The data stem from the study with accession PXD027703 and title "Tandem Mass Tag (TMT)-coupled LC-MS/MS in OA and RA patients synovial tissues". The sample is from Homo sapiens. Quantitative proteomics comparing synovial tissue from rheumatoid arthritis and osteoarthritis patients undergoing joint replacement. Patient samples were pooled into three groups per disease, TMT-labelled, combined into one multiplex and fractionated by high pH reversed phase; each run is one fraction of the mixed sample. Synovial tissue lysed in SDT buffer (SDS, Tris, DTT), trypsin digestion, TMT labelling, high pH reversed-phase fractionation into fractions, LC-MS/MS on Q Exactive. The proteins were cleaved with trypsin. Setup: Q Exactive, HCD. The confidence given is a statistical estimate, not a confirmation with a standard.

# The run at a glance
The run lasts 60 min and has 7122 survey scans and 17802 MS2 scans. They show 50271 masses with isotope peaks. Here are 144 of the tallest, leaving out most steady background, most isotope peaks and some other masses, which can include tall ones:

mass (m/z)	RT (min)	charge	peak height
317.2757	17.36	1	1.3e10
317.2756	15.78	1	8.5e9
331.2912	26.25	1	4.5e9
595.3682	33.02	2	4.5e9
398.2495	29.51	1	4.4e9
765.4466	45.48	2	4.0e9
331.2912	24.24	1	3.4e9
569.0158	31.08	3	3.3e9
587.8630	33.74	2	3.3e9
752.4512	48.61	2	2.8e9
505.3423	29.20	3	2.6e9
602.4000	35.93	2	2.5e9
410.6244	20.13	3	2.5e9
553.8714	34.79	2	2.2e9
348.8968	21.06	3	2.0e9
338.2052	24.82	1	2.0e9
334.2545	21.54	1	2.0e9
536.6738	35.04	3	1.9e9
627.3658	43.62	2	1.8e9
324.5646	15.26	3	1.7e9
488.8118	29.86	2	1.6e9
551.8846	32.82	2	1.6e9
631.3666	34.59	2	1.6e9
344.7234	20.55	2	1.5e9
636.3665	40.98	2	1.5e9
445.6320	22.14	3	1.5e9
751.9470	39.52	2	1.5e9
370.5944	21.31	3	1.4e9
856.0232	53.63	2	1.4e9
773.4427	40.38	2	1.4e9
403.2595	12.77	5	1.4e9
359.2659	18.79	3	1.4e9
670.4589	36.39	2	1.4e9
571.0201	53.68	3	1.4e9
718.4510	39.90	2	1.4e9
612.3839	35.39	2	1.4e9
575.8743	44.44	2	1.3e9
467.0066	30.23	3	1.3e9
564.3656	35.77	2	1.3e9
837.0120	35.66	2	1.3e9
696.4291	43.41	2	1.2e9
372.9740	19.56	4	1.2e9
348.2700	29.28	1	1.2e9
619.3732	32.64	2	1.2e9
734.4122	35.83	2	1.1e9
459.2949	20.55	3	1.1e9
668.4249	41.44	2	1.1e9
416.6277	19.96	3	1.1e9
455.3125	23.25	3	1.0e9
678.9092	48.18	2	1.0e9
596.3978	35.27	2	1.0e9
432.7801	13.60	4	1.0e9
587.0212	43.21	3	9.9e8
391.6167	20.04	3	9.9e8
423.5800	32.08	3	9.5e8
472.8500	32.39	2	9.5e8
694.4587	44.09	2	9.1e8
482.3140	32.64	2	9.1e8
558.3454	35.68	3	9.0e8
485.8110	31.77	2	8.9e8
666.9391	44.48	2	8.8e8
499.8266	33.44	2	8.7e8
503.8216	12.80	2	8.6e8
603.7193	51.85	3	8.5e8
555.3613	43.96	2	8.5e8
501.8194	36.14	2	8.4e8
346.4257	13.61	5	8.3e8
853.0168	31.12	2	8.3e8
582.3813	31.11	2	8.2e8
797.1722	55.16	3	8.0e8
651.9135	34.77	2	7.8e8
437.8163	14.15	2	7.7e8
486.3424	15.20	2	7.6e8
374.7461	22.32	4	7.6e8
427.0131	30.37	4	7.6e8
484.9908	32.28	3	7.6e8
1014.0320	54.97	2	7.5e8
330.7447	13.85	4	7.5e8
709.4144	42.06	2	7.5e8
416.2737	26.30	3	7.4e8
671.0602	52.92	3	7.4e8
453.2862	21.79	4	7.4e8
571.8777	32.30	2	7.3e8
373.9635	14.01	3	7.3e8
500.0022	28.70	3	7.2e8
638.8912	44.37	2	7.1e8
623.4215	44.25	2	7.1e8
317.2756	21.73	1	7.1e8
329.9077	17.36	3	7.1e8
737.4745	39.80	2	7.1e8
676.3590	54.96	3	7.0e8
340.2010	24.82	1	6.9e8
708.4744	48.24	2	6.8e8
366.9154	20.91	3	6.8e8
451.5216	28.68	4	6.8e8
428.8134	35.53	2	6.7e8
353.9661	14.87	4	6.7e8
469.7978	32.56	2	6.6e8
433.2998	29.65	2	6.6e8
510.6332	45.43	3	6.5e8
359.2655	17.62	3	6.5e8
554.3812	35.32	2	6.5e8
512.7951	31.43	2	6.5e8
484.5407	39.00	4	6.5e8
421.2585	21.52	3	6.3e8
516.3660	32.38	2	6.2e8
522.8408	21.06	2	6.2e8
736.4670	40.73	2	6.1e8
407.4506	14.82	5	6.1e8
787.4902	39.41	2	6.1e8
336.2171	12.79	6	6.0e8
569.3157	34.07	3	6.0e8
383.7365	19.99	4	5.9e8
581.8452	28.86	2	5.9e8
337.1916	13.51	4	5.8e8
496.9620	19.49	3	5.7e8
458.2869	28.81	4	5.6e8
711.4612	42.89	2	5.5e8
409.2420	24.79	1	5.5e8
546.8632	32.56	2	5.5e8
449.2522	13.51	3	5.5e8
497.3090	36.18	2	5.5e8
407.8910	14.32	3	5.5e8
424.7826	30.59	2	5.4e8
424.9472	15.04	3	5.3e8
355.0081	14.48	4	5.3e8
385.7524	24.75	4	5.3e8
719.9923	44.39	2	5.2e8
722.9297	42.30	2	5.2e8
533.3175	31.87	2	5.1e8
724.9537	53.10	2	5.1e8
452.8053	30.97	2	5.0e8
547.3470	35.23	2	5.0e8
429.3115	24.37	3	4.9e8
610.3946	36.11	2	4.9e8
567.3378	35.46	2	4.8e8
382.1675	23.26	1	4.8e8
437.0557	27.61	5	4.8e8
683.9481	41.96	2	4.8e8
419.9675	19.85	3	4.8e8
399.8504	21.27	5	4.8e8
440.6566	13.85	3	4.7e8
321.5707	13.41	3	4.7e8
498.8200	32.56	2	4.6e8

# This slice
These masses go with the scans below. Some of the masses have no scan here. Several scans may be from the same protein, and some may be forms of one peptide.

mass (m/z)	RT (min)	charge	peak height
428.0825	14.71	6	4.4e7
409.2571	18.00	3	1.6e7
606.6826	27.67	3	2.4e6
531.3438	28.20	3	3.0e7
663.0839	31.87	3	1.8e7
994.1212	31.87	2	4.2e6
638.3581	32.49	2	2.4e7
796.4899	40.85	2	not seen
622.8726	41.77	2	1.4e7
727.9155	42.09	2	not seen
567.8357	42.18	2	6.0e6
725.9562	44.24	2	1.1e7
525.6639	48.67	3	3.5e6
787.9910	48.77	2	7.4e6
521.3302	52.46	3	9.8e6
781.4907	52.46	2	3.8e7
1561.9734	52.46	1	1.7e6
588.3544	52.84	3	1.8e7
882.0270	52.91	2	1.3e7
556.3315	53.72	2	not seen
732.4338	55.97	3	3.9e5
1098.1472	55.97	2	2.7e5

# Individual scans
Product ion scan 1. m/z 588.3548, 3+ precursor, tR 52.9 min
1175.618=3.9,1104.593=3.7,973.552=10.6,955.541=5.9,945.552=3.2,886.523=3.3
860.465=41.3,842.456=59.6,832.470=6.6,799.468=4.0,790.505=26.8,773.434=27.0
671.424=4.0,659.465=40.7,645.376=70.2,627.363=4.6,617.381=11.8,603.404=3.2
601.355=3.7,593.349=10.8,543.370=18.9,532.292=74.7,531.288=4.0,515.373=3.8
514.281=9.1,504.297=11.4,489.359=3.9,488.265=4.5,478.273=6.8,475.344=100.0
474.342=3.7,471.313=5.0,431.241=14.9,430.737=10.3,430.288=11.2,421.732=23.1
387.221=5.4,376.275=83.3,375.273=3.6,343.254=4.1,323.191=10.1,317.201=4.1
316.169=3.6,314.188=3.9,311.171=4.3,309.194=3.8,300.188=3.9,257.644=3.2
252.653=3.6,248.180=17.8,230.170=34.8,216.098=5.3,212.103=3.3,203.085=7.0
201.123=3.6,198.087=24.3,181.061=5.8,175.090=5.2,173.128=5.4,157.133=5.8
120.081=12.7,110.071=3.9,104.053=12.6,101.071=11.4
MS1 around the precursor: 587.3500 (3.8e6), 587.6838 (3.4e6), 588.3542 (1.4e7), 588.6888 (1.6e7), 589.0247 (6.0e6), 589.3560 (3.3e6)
Leading candidate: (+229.16)-SNTIQSIMAIVK(+229.16)
ID confidence: firm
Other candidates: none close
From: Guanine nucleotide-binding protein G(i) subunit alpha-2 (GNAI2, P04899)
Peak identities: Q immonium (101.071) | M immonium (104.053) | internal SI-CO (173.128) | internal MA-CO (175.090) | internal NT-H2O (198.087) | internal SI (201.123) | internal MA (203.085) | internal NT (216.098) | whole tag (230.170) | internal IMA (316.169) | b1 (317.201) | y1 (376.275) | b2 (431.241) | y2 (475.344) | a3 (504.297) | b3-H2O (514.281) | b3 (532.292) | a4 (617.381) | b4-H2O (627.363) | b4 (645.376) | y4 (659.465) | b5 (773.434) | y5 (790.505) | a6 (832.470) | b6-H2O (842.456) | b6 (860.465) | a7 (945.552) | b7-H2O (955.541) | b7 (973.552) | b8 (1104.593) | b9 (1175.618)

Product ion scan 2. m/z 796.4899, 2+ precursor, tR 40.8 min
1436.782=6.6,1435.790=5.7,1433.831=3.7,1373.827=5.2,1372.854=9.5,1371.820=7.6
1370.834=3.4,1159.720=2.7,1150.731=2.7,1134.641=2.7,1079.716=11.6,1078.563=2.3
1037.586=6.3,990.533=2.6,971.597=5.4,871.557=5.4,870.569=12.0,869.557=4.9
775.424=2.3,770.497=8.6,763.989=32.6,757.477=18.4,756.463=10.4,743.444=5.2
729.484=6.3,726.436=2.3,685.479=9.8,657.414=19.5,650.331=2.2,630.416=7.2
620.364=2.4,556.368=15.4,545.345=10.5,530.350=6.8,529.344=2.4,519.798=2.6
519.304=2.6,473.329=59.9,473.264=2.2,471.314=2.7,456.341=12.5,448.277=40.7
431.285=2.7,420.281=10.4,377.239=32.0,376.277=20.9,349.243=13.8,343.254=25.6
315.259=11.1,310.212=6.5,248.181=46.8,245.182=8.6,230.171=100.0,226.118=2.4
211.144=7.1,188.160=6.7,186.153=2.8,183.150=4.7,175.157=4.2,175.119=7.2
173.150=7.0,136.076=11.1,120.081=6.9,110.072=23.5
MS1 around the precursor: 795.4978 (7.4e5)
Leading candidate: (+229.16)-FAPIVLTM(+15.99)PK(+229.16) at M+1
ID confidence: firm
Other candidates: none close
From: Cartilage intermediate layer protein 1 (CILP, O75339)
Peak identities: F immonium (120.081) | whole tag (230.171) | internal PIV (310.212) | a1 (349.243) | y1 (376.277) | b1 (377.239) | a2 (420.281) | b2 (448.277) | y2 (473.329) | y3-CH4SO (556.368) | y3 (620.364) | y4-CH4SO (657.414) | a5 (729.484) | b5 (757.477) | p-CH4SO^2+ (763.989) | y5-CH4SO (770.497) | b6 (870.569)

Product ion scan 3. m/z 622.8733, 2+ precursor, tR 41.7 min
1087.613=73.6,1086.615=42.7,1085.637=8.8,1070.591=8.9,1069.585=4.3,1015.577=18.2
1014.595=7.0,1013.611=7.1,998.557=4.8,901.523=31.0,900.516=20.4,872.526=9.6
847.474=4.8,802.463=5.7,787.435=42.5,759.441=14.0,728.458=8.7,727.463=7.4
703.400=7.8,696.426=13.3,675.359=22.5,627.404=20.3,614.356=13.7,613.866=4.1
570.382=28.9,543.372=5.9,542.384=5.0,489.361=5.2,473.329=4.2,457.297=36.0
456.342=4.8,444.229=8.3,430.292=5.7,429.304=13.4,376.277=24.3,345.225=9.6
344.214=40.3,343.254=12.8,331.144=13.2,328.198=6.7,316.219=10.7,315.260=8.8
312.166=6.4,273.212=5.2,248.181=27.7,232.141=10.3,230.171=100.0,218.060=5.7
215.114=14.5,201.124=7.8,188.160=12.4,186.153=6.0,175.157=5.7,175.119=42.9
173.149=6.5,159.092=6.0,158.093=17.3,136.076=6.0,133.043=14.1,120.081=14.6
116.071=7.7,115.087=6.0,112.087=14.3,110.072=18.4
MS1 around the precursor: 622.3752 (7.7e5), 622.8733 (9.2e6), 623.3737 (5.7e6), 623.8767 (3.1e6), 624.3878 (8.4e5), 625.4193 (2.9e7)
Leading candidate: (+229.16)-NLIGC(+57.02)IIGR
ID confidence: firm
Other candidates: none close
From: Poly(rC)-binding protein 1 (PCBP1, Q15365)
Peak identities: R-NH3 immonium (112.087) | C(cam) immonium (133.043) | y1-NH3 (158.093) | y1 (175.119) | y2-NH3 (215.114) | whole tag (230.171) | y2 (232.141) | a1 (316.219) | y3-NH3 (328.198) | internal IGC(+57.02) (331.144) | b1 (344.214) | y3 (345.225) | a2 (429.304) | internal LIGC(+57.02) (444.229) | b2 (457.297) | a3 (542.384) | b3 (570.382) | p-H2O^2+ (613.866) | p-NH3^2+ (614.356) | b4 (627.404) | y6 (675.359) | a5 (759.441) | b5 (787.435) | a6 (872.526) | b6 (900.516) | y8 (901.523) | b7 (1013.611)

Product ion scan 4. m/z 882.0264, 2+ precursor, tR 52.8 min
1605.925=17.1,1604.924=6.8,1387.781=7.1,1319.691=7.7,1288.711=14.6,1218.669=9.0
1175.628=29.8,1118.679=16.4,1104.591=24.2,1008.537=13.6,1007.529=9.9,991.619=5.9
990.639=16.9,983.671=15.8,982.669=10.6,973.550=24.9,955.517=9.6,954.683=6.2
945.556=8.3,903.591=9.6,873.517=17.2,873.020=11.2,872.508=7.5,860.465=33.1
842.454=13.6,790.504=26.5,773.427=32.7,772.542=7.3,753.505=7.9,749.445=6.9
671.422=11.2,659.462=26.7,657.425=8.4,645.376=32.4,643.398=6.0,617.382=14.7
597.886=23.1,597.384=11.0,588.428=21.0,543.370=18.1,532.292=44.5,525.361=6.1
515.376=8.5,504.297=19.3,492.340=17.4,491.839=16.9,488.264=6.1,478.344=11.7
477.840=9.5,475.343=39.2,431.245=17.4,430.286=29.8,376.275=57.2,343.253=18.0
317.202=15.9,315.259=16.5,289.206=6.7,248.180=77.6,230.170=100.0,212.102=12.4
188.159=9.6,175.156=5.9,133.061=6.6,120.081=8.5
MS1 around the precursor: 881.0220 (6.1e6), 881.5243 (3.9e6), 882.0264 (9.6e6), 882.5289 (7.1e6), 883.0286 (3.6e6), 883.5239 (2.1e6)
The same neutral mass as scan 1, in a different charge state and at about the same time. The peaks in common include that scan's b6, b7, b8, b9, y1, y2, y4 and y5.
Leading candidate: (+229.16)-SNTIQSIMAIVK(+229.16)
ID confidence: firm
Other candidates: none close
From: Guanine nucleotide-binding protein G(i) subunit alpha-2 (GNAI2, P04899)
Peak identities: whole tag (230.170) | a1 (289.206) | b1 (317.202) | y1 (376.275) | b2 (431.245) | y2 (475.343) | a3 (504.297) | b3 (532.292) | y3 (588.428) | a4 (617.382) | b4 (645.376) | y4 (659.462) | b5 (773.427) | y5 (790.504) | b6-H2O (842.454) | b6 (860.465) | p-H2O^2+ (873.020) | p-NH3^2+ (873.517) | y6 (903.591) | a7 (945.556) | b7 (973.550) | b8 (1104.591) | y8 (1118.679) | b9 (1175.628) | b10 (1288.711) | b11 (1387.781)

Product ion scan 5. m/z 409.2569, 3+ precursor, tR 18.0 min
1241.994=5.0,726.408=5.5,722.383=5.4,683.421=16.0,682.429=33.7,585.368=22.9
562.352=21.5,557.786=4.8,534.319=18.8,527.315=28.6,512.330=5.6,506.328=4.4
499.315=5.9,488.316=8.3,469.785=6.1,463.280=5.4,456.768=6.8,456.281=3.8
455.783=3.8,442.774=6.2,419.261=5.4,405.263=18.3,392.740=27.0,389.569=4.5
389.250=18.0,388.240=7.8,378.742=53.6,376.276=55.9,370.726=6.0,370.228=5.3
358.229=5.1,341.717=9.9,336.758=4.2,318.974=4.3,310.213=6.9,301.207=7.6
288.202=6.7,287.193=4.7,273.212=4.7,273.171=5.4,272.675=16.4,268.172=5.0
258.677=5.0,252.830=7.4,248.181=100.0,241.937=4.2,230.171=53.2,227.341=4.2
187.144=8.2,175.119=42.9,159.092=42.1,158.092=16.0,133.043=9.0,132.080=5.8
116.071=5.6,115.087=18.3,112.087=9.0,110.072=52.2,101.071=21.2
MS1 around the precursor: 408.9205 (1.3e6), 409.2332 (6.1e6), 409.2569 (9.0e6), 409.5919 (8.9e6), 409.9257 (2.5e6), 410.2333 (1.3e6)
Leading candidate: (+229.16)-ASRPPVTLR
ID confidence: firm
Other candidates: none close
From: Poly(rC)-binding protein 1 (PCBP1, Q15365) (or a close relative)
Peak identities: R-NH3 immonium (112.087) | y1-NH3 (158.092) | y1 (175.119) | whole tag (230.171) | b3^2+ (272.675) | a1 (273.212) | y2 (288.202) | b1 (301.207) | y6^2+ (341.717) | b2-H2O (370.228) | b2 (388.240) | y3 (389.250) | b6^2+ (419.261) | y8^2+ (463.280) | b7^2+ (469.785) | y4 (488.316) | b3-NH3 (527.315) | y5 (585.368) | y6 (682.429)

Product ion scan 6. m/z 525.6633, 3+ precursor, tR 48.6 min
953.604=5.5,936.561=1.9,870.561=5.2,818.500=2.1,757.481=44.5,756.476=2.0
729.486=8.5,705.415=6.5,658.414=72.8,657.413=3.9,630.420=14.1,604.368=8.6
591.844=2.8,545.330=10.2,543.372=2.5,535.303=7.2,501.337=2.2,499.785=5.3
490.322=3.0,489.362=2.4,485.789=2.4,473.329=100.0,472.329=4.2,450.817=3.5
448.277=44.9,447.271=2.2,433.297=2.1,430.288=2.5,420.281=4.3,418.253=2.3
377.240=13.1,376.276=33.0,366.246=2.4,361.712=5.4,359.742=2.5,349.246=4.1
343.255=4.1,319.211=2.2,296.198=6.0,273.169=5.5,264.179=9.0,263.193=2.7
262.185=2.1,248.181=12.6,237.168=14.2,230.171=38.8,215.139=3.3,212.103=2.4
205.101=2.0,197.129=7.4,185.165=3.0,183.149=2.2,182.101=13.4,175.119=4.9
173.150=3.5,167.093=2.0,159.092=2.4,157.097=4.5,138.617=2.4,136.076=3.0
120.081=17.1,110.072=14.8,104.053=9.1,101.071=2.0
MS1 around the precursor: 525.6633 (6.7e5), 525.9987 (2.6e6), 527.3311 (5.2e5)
Leading candidate: (+229.16)-FAPIVLTMPK(+229.16)
ID confidence: firm
Other candidates: none close
From: Cartilage intermediate layer protein 1 (CILP, O75339)
Peak identities: M immonium (104.053) | F immonium (120.081) | internal LT-H2O (197.129) | internal LT (215.139) | whole tag (230.171) | y2^2+ (237.168) | a1 (349.246) | y1 (376.276) | b1 (377.240) | a2 (420.281) | b2 (448.277) | y2 (473.329) | b3 (545.330) | y3 (604.368) | a4 (630.420) | b4 (658.414) | y4 (705.415) | a5 (729.486) | b5 (757.481) | y5 (818.500) | b6 (870.561) | b7-H2O (953.604)

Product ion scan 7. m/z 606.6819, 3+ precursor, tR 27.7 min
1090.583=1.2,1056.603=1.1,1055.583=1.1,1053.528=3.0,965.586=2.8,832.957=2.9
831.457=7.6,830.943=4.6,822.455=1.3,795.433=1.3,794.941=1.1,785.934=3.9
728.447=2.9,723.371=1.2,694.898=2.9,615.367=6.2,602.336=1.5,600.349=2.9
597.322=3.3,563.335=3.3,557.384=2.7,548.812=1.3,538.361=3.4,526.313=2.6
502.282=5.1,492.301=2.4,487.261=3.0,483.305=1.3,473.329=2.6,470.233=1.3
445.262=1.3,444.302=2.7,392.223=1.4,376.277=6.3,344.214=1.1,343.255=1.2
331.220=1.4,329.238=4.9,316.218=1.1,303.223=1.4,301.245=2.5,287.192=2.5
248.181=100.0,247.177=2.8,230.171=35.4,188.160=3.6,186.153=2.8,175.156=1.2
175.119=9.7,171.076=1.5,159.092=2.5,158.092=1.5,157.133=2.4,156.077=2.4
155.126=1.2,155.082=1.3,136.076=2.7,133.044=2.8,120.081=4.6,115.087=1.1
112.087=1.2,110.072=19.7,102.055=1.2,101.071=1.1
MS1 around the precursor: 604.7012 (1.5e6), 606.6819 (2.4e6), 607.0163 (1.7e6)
Leading candidate: not identified

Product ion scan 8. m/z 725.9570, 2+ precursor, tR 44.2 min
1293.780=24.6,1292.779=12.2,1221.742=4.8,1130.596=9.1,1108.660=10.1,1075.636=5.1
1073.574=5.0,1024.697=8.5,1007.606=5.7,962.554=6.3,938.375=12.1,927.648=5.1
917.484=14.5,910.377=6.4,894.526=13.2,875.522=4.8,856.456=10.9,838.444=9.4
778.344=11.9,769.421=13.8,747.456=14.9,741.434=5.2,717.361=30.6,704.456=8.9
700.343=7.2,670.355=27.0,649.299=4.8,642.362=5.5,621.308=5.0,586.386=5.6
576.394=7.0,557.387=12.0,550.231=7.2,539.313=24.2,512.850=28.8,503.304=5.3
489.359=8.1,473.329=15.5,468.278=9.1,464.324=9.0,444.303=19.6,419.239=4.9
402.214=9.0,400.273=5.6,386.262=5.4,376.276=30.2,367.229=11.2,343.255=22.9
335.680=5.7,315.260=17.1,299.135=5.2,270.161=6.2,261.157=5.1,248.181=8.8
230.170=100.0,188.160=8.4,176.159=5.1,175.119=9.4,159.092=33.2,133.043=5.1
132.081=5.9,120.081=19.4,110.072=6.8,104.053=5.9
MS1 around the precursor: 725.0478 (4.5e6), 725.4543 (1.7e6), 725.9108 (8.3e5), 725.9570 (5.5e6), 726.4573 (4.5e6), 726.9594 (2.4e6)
Leading candidate: (+229.16)-LTLFGNSLK(+229.16)
ID confidence: firm
Other candidates: none close
From: Leucine-rich repeat-containing protein 15 (LRRC15, Q8TF66)
Peak identities: F immonium (120.081) | whole tag (230.170) | a1 (315.260) | b1 (343.255) | y1 (376.276) | b2 (444.303) | y2 (489.359) | b3 (557.387) | y3 (576.394) | b4 (704.456) | y5 (747.456) | b6 (875.522) | y6 (894.526) | b7 (962.554) | y7 (1007.606) | b8 (1075.636) | y8 (1108.660)
Probable second peptide in the scan: (+229.16)-HTAMVSWGGVSIPNSPFR [z=3] - y1 (175.119) | y3 (419.239) | b2 (468.278) | b3 (539.313) | b4 (670.355) | b5 (769.421) | b6 (856.456) | y8 (917.484) | y10 (1073.574) | y11 (1130.596)

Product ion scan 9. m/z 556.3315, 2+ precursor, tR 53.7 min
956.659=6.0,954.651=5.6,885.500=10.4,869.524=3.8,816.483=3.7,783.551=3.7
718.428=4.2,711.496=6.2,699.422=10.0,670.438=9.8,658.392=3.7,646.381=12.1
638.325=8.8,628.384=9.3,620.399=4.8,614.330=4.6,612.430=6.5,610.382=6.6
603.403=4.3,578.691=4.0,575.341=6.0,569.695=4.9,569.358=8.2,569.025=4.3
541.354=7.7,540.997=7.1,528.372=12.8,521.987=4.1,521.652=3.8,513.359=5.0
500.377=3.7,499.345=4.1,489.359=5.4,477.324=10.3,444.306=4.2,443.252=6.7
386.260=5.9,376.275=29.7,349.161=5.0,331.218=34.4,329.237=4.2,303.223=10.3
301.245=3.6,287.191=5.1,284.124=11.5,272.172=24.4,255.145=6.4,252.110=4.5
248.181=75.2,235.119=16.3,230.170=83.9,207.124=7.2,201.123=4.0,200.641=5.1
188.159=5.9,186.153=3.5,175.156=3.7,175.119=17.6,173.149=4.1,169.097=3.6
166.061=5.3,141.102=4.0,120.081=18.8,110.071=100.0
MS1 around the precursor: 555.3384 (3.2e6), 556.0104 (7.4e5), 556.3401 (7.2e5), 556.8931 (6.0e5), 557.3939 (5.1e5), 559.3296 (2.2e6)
Leading candidate: unassigned

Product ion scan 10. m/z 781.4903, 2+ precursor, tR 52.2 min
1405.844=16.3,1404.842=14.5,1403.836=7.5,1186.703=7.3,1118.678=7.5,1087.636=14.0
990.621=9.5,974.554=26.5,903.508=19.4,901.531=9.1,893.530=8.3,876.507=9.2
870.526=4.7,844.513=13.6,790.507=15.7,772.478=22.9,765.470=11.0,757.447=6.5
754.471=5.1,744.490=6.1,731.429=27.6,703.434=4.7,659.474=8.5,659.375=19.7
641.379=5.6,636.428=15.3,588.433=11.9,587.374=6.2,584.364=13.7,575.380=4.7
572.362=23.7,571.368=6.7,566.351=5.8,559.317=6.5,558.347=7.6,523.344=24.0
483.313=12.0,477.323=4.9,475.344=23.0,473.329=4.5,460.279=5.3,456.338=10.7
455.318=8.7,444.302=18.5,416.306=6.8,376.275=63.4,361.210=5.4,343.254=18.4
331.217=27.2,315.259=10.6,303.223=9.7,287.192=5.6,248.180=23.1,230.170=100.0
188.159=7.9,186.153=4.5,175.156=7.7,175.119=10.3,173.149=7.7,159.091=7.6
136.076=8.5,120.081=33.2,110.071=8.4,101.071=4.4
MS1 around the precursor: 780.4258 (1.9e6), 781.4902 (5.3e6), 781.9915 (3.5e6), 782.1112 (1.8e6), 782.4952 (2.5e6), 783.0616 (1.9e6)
Against scan 4, this peptide measures about 201.07 Da lighter. The peaks in common include scan 4's y1, y2, y3, y5 and y8. Moved by the same mass: that scan's b3 to 331.217 (b1 here), b4 to 444.302 (b2 here), b5 to 572.362 (b3 here), b7 to 772.478 (b5 here), b8 to 903.508 (b6 here).
Leading candidate: (+229.16)-TIQSIMAIVK(+229.16)
ID confidence: firm
Other candidates: none close
From: Guanine nucleotide-binding protein G(i) subunit alpha-2 (GNAI2, P04899)
Peak identities: Q immonium (101.071) | whole tag (230.170) | a1 (303.223) | b1 (331.217) | y1 (376.275) | a2 (416.306) | b2 (444.302) | y2 (475.344) | b3 (572.362) | y3 (588.433) | b4-H2O (641.379) | b5-H2O (754.471) | b5 (772.478) | y5 (790.507) | b6 (903.508) | b7 (974.554) | y7 (990.621) | b8 (1087.636) | y8 (1118.678) | b9 (1186.703)

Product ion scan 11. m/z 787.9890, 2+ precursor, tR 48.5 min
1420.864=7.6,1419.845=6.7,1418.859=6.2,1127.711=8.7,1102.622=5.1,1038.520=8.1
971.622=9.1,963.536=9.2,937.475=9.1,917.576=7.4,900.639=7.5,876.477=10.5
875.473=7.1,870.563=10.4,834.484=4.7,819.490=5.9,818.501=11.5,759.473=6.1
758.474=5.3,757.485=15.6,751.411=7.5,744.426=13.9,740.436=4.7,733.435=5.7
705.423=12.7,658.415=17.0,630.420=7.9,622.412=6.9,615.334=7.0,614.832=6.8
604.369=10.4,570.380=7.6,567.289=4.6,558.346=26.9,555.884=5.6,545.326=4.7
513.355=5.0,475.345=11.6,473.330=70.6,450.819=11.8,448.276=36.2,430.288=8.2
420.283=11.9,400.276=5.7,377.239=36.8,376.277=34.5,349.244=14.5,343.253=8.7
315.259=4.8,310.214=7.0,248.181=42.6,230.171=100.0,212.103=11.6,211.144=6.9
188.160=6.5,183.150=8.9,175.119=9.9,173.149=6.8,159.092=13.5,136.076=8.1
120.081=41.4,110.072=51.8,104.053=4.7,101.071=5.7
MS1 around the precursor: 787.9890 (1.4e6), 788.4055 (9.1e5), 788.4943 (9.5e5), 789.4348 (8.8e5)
Same neutral mass as scan 6, in a different charge state and at about the same time. The peaks in common include scan 6's b4, b5, b6, y1, y2, y3, y4 and y5.
Leading candidate: (+229.16)-FAPIVLTMPK(+229.16)
ID confidence: firm
Other candidates: none close
From: Cartilage intermediate layer protein 1 (CILP, O75339)
Peak identities: M immonium (104.053) | F immonium (120.081) | whole tag (230.171) | internal PIV (310.214) | a1 (349.244) | y1 (376.277) | b1 (377.239) | a2 (420.283) | b2 (448.276) | y2 (473.330) | b3 (545.326) | y3 (604.369) | a4 (630.420) | b4 (658.415) | y4 (705.423) | b5 (757.485) | y5 (818.501) | b6 (870.563) | y6 (917.576) | b7 (971.622) | y8 (1127.711)

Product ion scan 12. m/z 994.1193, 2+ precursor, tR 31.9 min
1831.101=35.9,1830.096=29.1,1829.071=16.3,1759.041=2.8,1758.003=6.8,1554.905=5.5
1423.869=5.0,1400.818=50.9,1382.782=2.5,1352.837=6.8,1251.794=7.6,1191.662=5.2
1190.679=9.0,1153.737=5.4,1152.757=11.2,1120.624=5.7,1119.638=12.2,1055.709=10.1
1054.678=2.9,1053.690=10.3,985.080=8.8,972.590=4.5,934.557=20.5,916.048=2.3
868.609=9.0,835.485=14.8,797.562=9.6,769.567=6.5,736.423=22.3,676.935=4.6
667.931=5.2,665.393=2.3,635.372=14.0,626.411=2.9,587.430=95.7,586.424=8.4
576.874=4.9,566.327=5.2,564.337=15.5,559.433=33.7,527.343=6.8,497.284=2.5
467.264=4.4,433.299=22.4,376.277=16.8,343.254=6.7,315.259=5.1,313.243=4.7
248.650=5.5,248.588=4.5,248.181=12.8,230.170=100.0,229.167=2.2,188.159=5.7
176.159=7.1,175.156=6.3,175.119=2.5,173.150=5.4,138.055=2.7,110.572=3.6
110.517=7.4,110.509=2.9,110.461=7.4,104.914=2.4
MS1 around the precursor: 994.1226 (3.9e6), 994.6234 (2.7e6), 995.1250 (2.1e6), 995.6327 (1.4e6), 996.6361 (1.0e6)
Leading candidate: (+229.16)-K(+229.16)PIAGQVVTAMGK(+229.16)
ID confidence: firm
Other candidates: none close
From: Paxillin (PXN, P49023)
Peak identities: whole tag (230.170) | y1 (376.277) | y2 (433.299) | internal PIAGQ (467.264) | b6^2+ (527.343) | a1 (559.433) | y3 (564.337) | internal PIAGQV (566.327) | b7^2+ (576.874) | b1 (587.430) | b8^2+ (626.411) | y4 (635.372) | b9-H2O^2+ (667.931) | b9^2+ (676.935) | y5 (736.423) | a3 (769.567) | b3 (797.562) | y6 (835.485) | b4 (868.609) | y7 (934.557) | b6 (1053.690) | y9 (1119.638) | b7 (1152.757) | y10 (1190.679) | b8 (1251.794) | y12-H2O (1382.782) | y12 (1400.818)

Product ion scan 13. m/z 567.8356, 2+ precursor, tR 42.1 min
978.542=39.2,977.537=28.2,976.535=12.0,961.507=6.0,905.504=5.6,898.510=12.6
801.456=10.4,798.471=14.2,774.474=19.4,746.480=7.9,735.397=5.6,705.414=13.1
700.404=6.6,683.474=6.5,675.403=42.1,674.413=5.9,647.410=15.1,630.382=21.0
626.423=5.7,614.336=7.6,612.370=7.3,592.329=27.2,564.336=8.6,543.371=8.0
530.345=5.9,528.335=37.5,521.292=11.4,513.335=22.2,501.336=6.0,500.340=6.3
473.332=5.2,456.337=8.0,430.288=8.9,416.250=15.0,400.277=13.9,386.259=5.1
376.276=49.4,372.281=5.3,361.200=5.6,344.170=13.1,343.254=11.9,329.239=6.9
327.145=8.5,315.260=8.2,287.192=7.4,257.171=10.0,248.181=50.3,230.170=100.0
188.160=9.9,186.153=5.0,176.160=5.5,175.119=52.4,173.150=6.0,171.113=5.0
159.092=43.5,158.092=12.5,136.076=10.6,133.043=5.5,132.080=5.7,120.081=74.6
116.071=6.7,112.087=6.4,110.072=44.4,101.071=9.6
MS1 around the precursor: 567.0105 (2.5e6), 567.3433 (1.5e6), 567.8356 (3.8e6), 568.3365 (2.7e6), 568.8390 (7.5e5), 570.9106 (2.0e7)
Leading candidate: (+229.16)-GLQFVWR
ID confidence: firm
Other candidates: none close
From: Epididymis-specific alpha-mannosidase (MAN2B2, Q9Y2E5)
Peak identities: Q immonium (101.071) | R-NH3 immonium (112.087) | F immonium (120.081) | y1-NH3 (158.092) | W immonium (159.092) | y1 (175.119) | whole tag (230.170) | b1 (287.192) | y2-NH3 (344.170) | y2 (361.200) | a2 (372.281) | b2 (400.277) | a3 (500.340) | b3 (528.335) | a4 (647.410) | b4 (675.403) | y5 (735.397) | a5 (746.480) | b5 (774.474)

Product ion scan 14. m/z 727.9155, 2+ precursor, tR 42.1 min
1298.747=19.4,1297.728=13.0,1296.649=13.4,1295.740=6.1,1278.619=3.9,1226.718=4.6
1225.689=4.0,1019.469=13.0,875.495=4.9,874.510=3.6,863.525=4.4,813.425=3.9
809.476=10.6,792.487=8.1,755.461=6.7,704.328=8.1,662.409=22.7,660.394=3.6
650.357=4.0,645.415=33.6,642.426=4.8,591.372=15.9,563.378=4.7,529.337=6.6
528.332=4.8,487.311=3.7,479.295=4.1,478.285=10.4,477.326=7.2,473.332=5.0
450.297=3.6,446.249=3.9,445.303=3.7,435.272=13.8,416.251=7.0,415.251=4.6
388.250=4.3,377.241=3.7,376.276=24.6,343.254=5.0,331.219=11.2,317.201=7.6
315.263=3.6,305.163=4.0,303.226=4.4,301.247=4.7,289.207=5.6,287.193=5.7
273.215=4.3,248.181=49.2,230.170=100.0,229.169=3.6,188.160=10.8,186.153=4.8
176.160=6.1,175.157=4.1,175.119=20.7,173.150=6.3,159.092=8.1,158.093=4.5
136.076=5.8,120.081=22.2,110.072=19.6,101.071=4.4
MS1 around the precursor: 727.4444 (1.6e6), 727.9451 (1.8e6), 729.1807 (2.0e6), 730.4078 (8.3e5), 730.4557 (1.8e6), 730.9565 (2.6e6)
Leading candidate: (+229.16)-WLLYNC(+57.02)K(+229.16)
ID confidence: good
Other candidates: none close
From: tRNA (guanine(37)-N(1))-methyltransferase (TRMT5, Q32P41)
Peak identities: Y immonium (136.076) | W immonium (159.092) | whole tag (230.170) | y1 (376.276) | a1 (388.250) | b1 (416.251) | b2 (529.337) | b3 (642.426) | y3 (650.357) | y4 (813.425)
Probable second peptide in the scan: (+229.16)-TFLAFPATK(+229.16) [z=2] - y2 (477.326) | b3 (591.372) | y4 (645.415) | b4 (662.409) | y5 (792.487) | y6 (863.525)

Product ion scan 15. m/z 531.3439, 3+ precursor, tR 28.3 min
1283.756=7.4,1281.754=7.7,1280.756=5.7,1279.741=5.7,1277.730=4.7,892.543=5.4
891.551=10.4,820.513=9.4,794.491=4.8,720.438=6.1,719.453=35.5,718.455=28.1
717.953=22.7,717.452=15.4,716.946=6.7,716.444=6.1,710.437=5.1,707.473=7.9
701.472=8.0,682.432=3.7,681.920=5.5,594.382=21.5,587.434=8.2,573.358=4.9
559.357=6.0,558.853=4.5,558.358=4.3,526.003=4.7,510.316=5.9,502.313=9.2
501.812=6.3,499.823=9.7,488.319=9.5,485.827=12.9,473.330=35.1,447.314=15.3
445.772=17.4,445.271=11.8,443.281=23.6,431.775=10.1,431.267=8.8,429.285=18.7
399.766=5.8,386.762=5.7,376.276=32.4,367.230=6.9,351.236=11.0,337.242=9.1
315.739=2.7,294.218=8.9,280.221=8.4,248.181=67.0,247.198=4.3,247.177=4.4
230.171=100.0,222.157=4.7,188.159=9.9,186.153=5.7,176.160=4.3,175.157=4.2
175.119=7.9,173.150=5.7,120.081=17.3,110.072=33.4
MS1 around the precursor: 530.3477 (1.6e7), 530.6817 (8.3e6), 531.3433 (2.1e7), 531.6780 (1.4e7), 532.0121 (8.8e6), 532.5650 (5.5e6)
Leading candidate: (+229.16)-K(+229.16)NPSIFAK(+229.16)
ID confidence: firm
Other candidates: none close
From: Cartilage intermediate layer protein 1 (CILP, O75339)
Peak identities: F immonium (120.081) | whole tag (230.171) | b1^2+ (294.218) | b2^2+ (351.236) | y1 (376.276) | b3^2+ (399.766) | b4^2+ (443.281) | y2 (447.314) | b5^2+ (499.823) | b6^2+ (573.358) | b1 (587.434) | y3 (594.382) | b2 (701.472) | y4 (707.473) | y5 (794.491) | y6 (891.551)

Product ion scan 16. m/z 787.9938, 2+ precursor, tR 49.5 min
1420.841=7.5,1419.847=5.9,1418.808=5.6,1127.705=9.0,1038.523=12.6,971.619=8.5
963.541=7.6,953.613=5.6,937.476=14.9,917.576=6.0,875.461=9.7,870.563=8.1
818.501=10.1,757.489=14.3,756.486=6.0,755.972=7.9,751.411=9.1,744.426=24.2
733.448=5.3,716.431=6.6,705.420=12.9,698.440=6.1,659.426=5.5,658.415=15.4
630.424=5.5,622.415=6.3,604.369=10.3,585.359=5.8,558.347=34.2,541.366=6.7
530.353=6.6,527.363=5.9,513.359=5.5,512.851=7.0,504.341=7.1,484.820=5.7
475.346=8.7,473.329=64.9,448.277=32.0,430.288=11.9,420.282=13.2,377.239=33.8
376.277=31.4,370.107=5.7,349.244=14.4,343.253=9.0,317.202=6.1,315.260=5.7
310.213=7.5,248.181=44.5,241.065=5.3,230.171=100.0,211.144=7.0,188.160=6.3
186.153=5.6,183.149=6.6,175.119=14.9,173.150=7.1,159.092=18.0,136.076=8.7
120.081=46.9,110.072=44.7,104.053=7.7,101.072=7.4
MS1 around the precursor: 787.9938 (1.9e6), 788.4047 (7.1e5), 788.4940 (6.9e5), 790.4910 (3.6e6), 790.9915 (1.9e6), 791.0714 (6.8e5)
The same neutral mass as scan 6, at another charge. Shared peaks include scan 6's b4, b5, b6, y1, y2, y3, y4 and y5.
Leading candidate: (+229.16)-FAPIVLTMPK(+229.16)
ID confidence: firm
Other candidates: none close
From: Cartilage intermediate layer protein 1 (CILP, O75339)
Peak identities: M immonium (104.053) | F immonium (120.081) | whole tag (230.171) | internal PIV (310.213) | a1 (349.244) | y1 (376.277) | b1 (377.239) | a2 (420.282) | b2 (448.277) | y2 (473.329) | y3 (604.369) | b4 (658.415) | y4 (705.420) | b5 (757.489) | y5 (818.501) | b6 (870.563) | y6 (917.576) | b7-H2O (953.613) | b7 (971.619) | y8 (1127.705)

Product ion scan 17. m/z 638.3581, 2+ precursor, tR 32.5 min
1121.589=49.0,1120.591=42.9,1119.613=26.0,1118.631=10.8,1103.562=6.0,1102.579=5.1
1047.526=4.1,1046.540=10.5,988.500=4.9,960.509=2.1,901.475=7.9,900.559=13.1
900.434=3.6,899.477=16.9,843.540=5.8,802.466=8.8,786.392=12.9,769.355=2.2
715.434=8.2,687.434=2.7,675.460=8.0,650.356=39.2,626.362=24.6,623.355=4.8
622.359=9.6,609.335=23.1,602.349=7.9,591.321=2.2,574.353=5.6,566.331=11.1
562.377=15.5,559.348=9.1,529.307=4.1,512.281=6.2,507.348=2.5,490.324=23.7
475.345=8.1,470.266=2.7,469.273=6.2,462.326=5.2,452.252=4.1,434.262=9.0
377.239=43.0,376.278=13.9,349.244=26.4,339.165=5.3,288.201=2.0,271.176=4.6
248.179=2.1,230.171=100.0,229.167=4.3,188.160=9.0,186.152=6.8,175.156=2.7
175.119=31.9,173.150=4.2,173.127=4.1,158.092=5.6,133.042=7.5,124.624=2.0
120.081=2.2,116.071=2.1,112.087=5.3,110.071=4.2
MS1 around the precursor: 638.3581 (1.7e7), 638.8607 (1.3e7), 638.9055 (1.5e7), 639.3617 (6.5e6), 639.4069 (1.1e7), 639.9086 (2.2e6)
Leading candidate: (+229.16)-FLC(+57.02)PPGSLR
ID confidence: firm
Other candidates: none close
From: Cartilage intermediate layer protein 1 (CILP, O75339)
Peak identities: R-NH3 immonium (112.087) | F immonium (120.081) | C(cam) immonium (133.042) | y1-NH3 (158.092) | y1 (175.119) | whole tag (230.171) | y2-NH3 (271.176) | y2 (288.201) | internal PPGS (339.165) | a1 (349.244) | b1 (377.239) | internal PPGSL (452.252) | a2 (462.326) | b2 (490.324) | y5-NH3 (512.281) | y5 (529.307) | y6-NH3 (609.335) | a3 (622.359) | y6 (626.362) | b3 (650.356) | y7 (786.392) | y8 (899.477) | b6 (901.475)
Probable second peptide in the scan: (+229.16)-FGPALSVK(+229.16) [z=2] - y1 (376.278) | b2 (434.262) | y2 (475.345) | y3 (562.377) | b4 (602.349) | y4 (675.460) | b5 (715.434) | b6 (802.466)

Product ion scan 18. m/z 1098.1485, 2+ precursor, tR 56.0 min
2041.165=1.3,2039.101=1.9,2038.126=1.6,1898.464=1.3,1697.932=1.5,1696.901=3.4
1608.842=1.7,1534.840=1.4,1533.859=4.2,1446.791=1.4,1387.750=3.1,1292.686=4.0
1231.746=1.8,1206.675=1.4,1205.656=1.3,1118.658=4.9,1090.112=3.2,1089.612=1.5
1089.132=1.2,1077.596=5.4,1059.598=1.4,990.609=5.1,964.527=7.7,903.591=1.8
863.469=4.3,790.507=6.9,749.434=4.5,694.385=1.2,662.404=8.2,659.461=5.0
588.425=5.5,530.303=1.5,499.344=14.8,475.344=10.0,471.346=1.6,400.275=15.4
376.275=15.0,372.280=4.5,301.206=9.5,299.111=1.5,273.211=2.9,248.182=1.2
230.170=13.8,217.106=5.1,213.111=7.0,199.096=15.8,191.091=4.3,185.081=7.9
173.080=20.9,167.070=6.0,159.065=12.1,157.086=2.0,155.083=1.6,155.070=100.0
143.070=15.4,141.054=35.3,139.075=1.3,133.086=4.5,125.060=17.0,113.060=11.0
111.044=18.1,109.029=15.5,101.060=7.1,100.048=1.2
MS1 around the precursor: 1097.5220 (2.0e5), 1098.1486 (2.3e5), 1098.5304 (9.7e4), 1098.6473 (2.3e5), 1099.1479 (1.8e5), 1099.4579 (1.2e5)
Against scan 1, the neutral mass is about 432.24 Da heavier. Recurring here: that scan's y1, y2, y4 and y5. Shifted by that mass: that scan's b1 to 749.434 (b5 here), b2 to 863.469 (b6 here), b3 to 964.527 (b7 here), b4 to 1077.596 (b8 here), b5 to 1205.656 (b9 here).
Leading candidate: (+229.16)-AVVYSNTIQSIMAIVK(+229.16)
ID confidence: firm
Other candidates: none close
From: Guanine nucleotide-binding protein G(i) subunit alpha-2 (GNAI2, P04899)
Peak identities: whole tag (230.170) | a1 (273.211) | b1 (301.206) | a2 (372.280) | y1 (376.275) | b2 (400.275) | a3 (471.346) | y2 (475.344) | b3 (499.344) | y3 (588.425) | y4 (659.461) | b4 (662.404) | b5 (749.434) | y5 (790.507) | b6 (863.469) | y6 (903.591) | b7 (964.527) | y7 (990.609) | b8-H2O (1059.598) | b8 (1077.596) | p-H2O^2+ (1089.132) | p-NH3^2+ (1089.612) | p-NH3^2+ iso1 (1090.112) | y8 (1118.658) | b9 (1205.656) | y9 (1231.746) | b10 (1292.686) | b11-H2O (1387.750) | y12 (1533.859)

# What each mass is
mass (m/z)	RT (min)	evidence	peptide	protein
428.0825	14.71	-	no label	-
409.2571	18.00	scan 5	(+229.16)-ASRPPVTLR	PCBP1 (or a close relative)
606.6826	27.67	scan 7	no label	-
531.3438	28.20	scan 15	(+229.16)-K(+229.16)NPSIFAK(+229.16)	CILP
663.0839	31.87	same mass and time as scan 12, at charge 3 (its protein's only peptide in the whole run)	(+229.16)-K(+229.16)PIAGQVVTAMGK(+229.16)	PXN (rests on one peptide)
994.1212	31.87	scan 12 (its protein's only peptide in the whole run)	(+229.16)-K(+229.16)PIAGQVVTAMGK(+229.16)	PXN (rests on one peptide)
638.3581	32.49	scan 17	(+229.16)-FLC(+57.02)PPGSLR	CILP
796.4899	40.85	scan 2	(+229.16)-FAPIVLTM(+15.99)PK(+229.16) at M+1	CILP
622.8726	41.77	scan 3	(+229.16)-NLIGC(+57.02)IIGR	PCBP1
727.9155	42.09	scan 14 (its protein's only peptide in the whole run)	(+229.16)-WLLYNC(+57.02)K(+229.16)	TRMT5 (rests on one peptide)
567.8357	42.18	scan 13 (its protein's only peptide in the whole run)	(+229.16)-GLQFVWR	MAN2B2 (rests on one peptide)
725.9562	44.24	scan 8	(+229.16)-LTLFGNSLK(+229.16)	LRRC15
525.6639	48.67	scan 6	(+229.16)-FAPIVLTMPK(+229.16)	CILP
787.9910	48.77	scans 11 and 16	(+229.16)-FAPIVLTMPK(+229.16)	CILP
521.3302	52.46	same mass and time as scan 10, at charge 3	(+229.16)-TIQSIMAIVK(+229.16)	GNAI2
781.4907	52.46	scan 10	(+229.16)-TIQSIMAIVK(+229.16)	GNAI2
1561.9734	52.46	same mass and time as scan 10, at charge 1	(+229.16)-TIQSIMAIVK(+229.16)	GNAI2
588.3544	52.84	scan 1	(+229.16)-SNTIQSIMAIVK(+229.16)	GNAI2
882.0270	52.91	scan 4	(+229.16)-SNTIQSIMAIVK(+229.16)	GNAI2
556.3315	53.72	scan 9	no label	-
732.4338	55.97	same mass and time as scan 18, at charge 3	(+229.16)-AVVYSNTIQSIMAIVK(+229.16)	GNAI2
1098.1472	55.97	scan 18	(+229.16)-AVVYSNTIQSIMAIVK(+229.16)	GNAI2

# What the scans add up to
- Scans 1, 4, 10 and 18: 3 peptides of Guanine nucleotide-binding protein G(i) subunit alpha-2 (GNAI2, P04899). These scans cover residues 71-86 of its 355 residues.
- Scans 2, 6, 11, 15, 16 and 17: 3 peptides of Cartilage intermediate layer protein 1 (CILP, O75339). These scans cover residues 38-45, 137-145 and 282-291 of its 1184 residues.
- Scans 3 and 5: 2 peptides of Poly(rC)-binding protein 1 (PCBP1, Q15365). These scans cover residues 93-101 and 289-297 of its 356 residues. 1 of the peptides could also come from a close relative.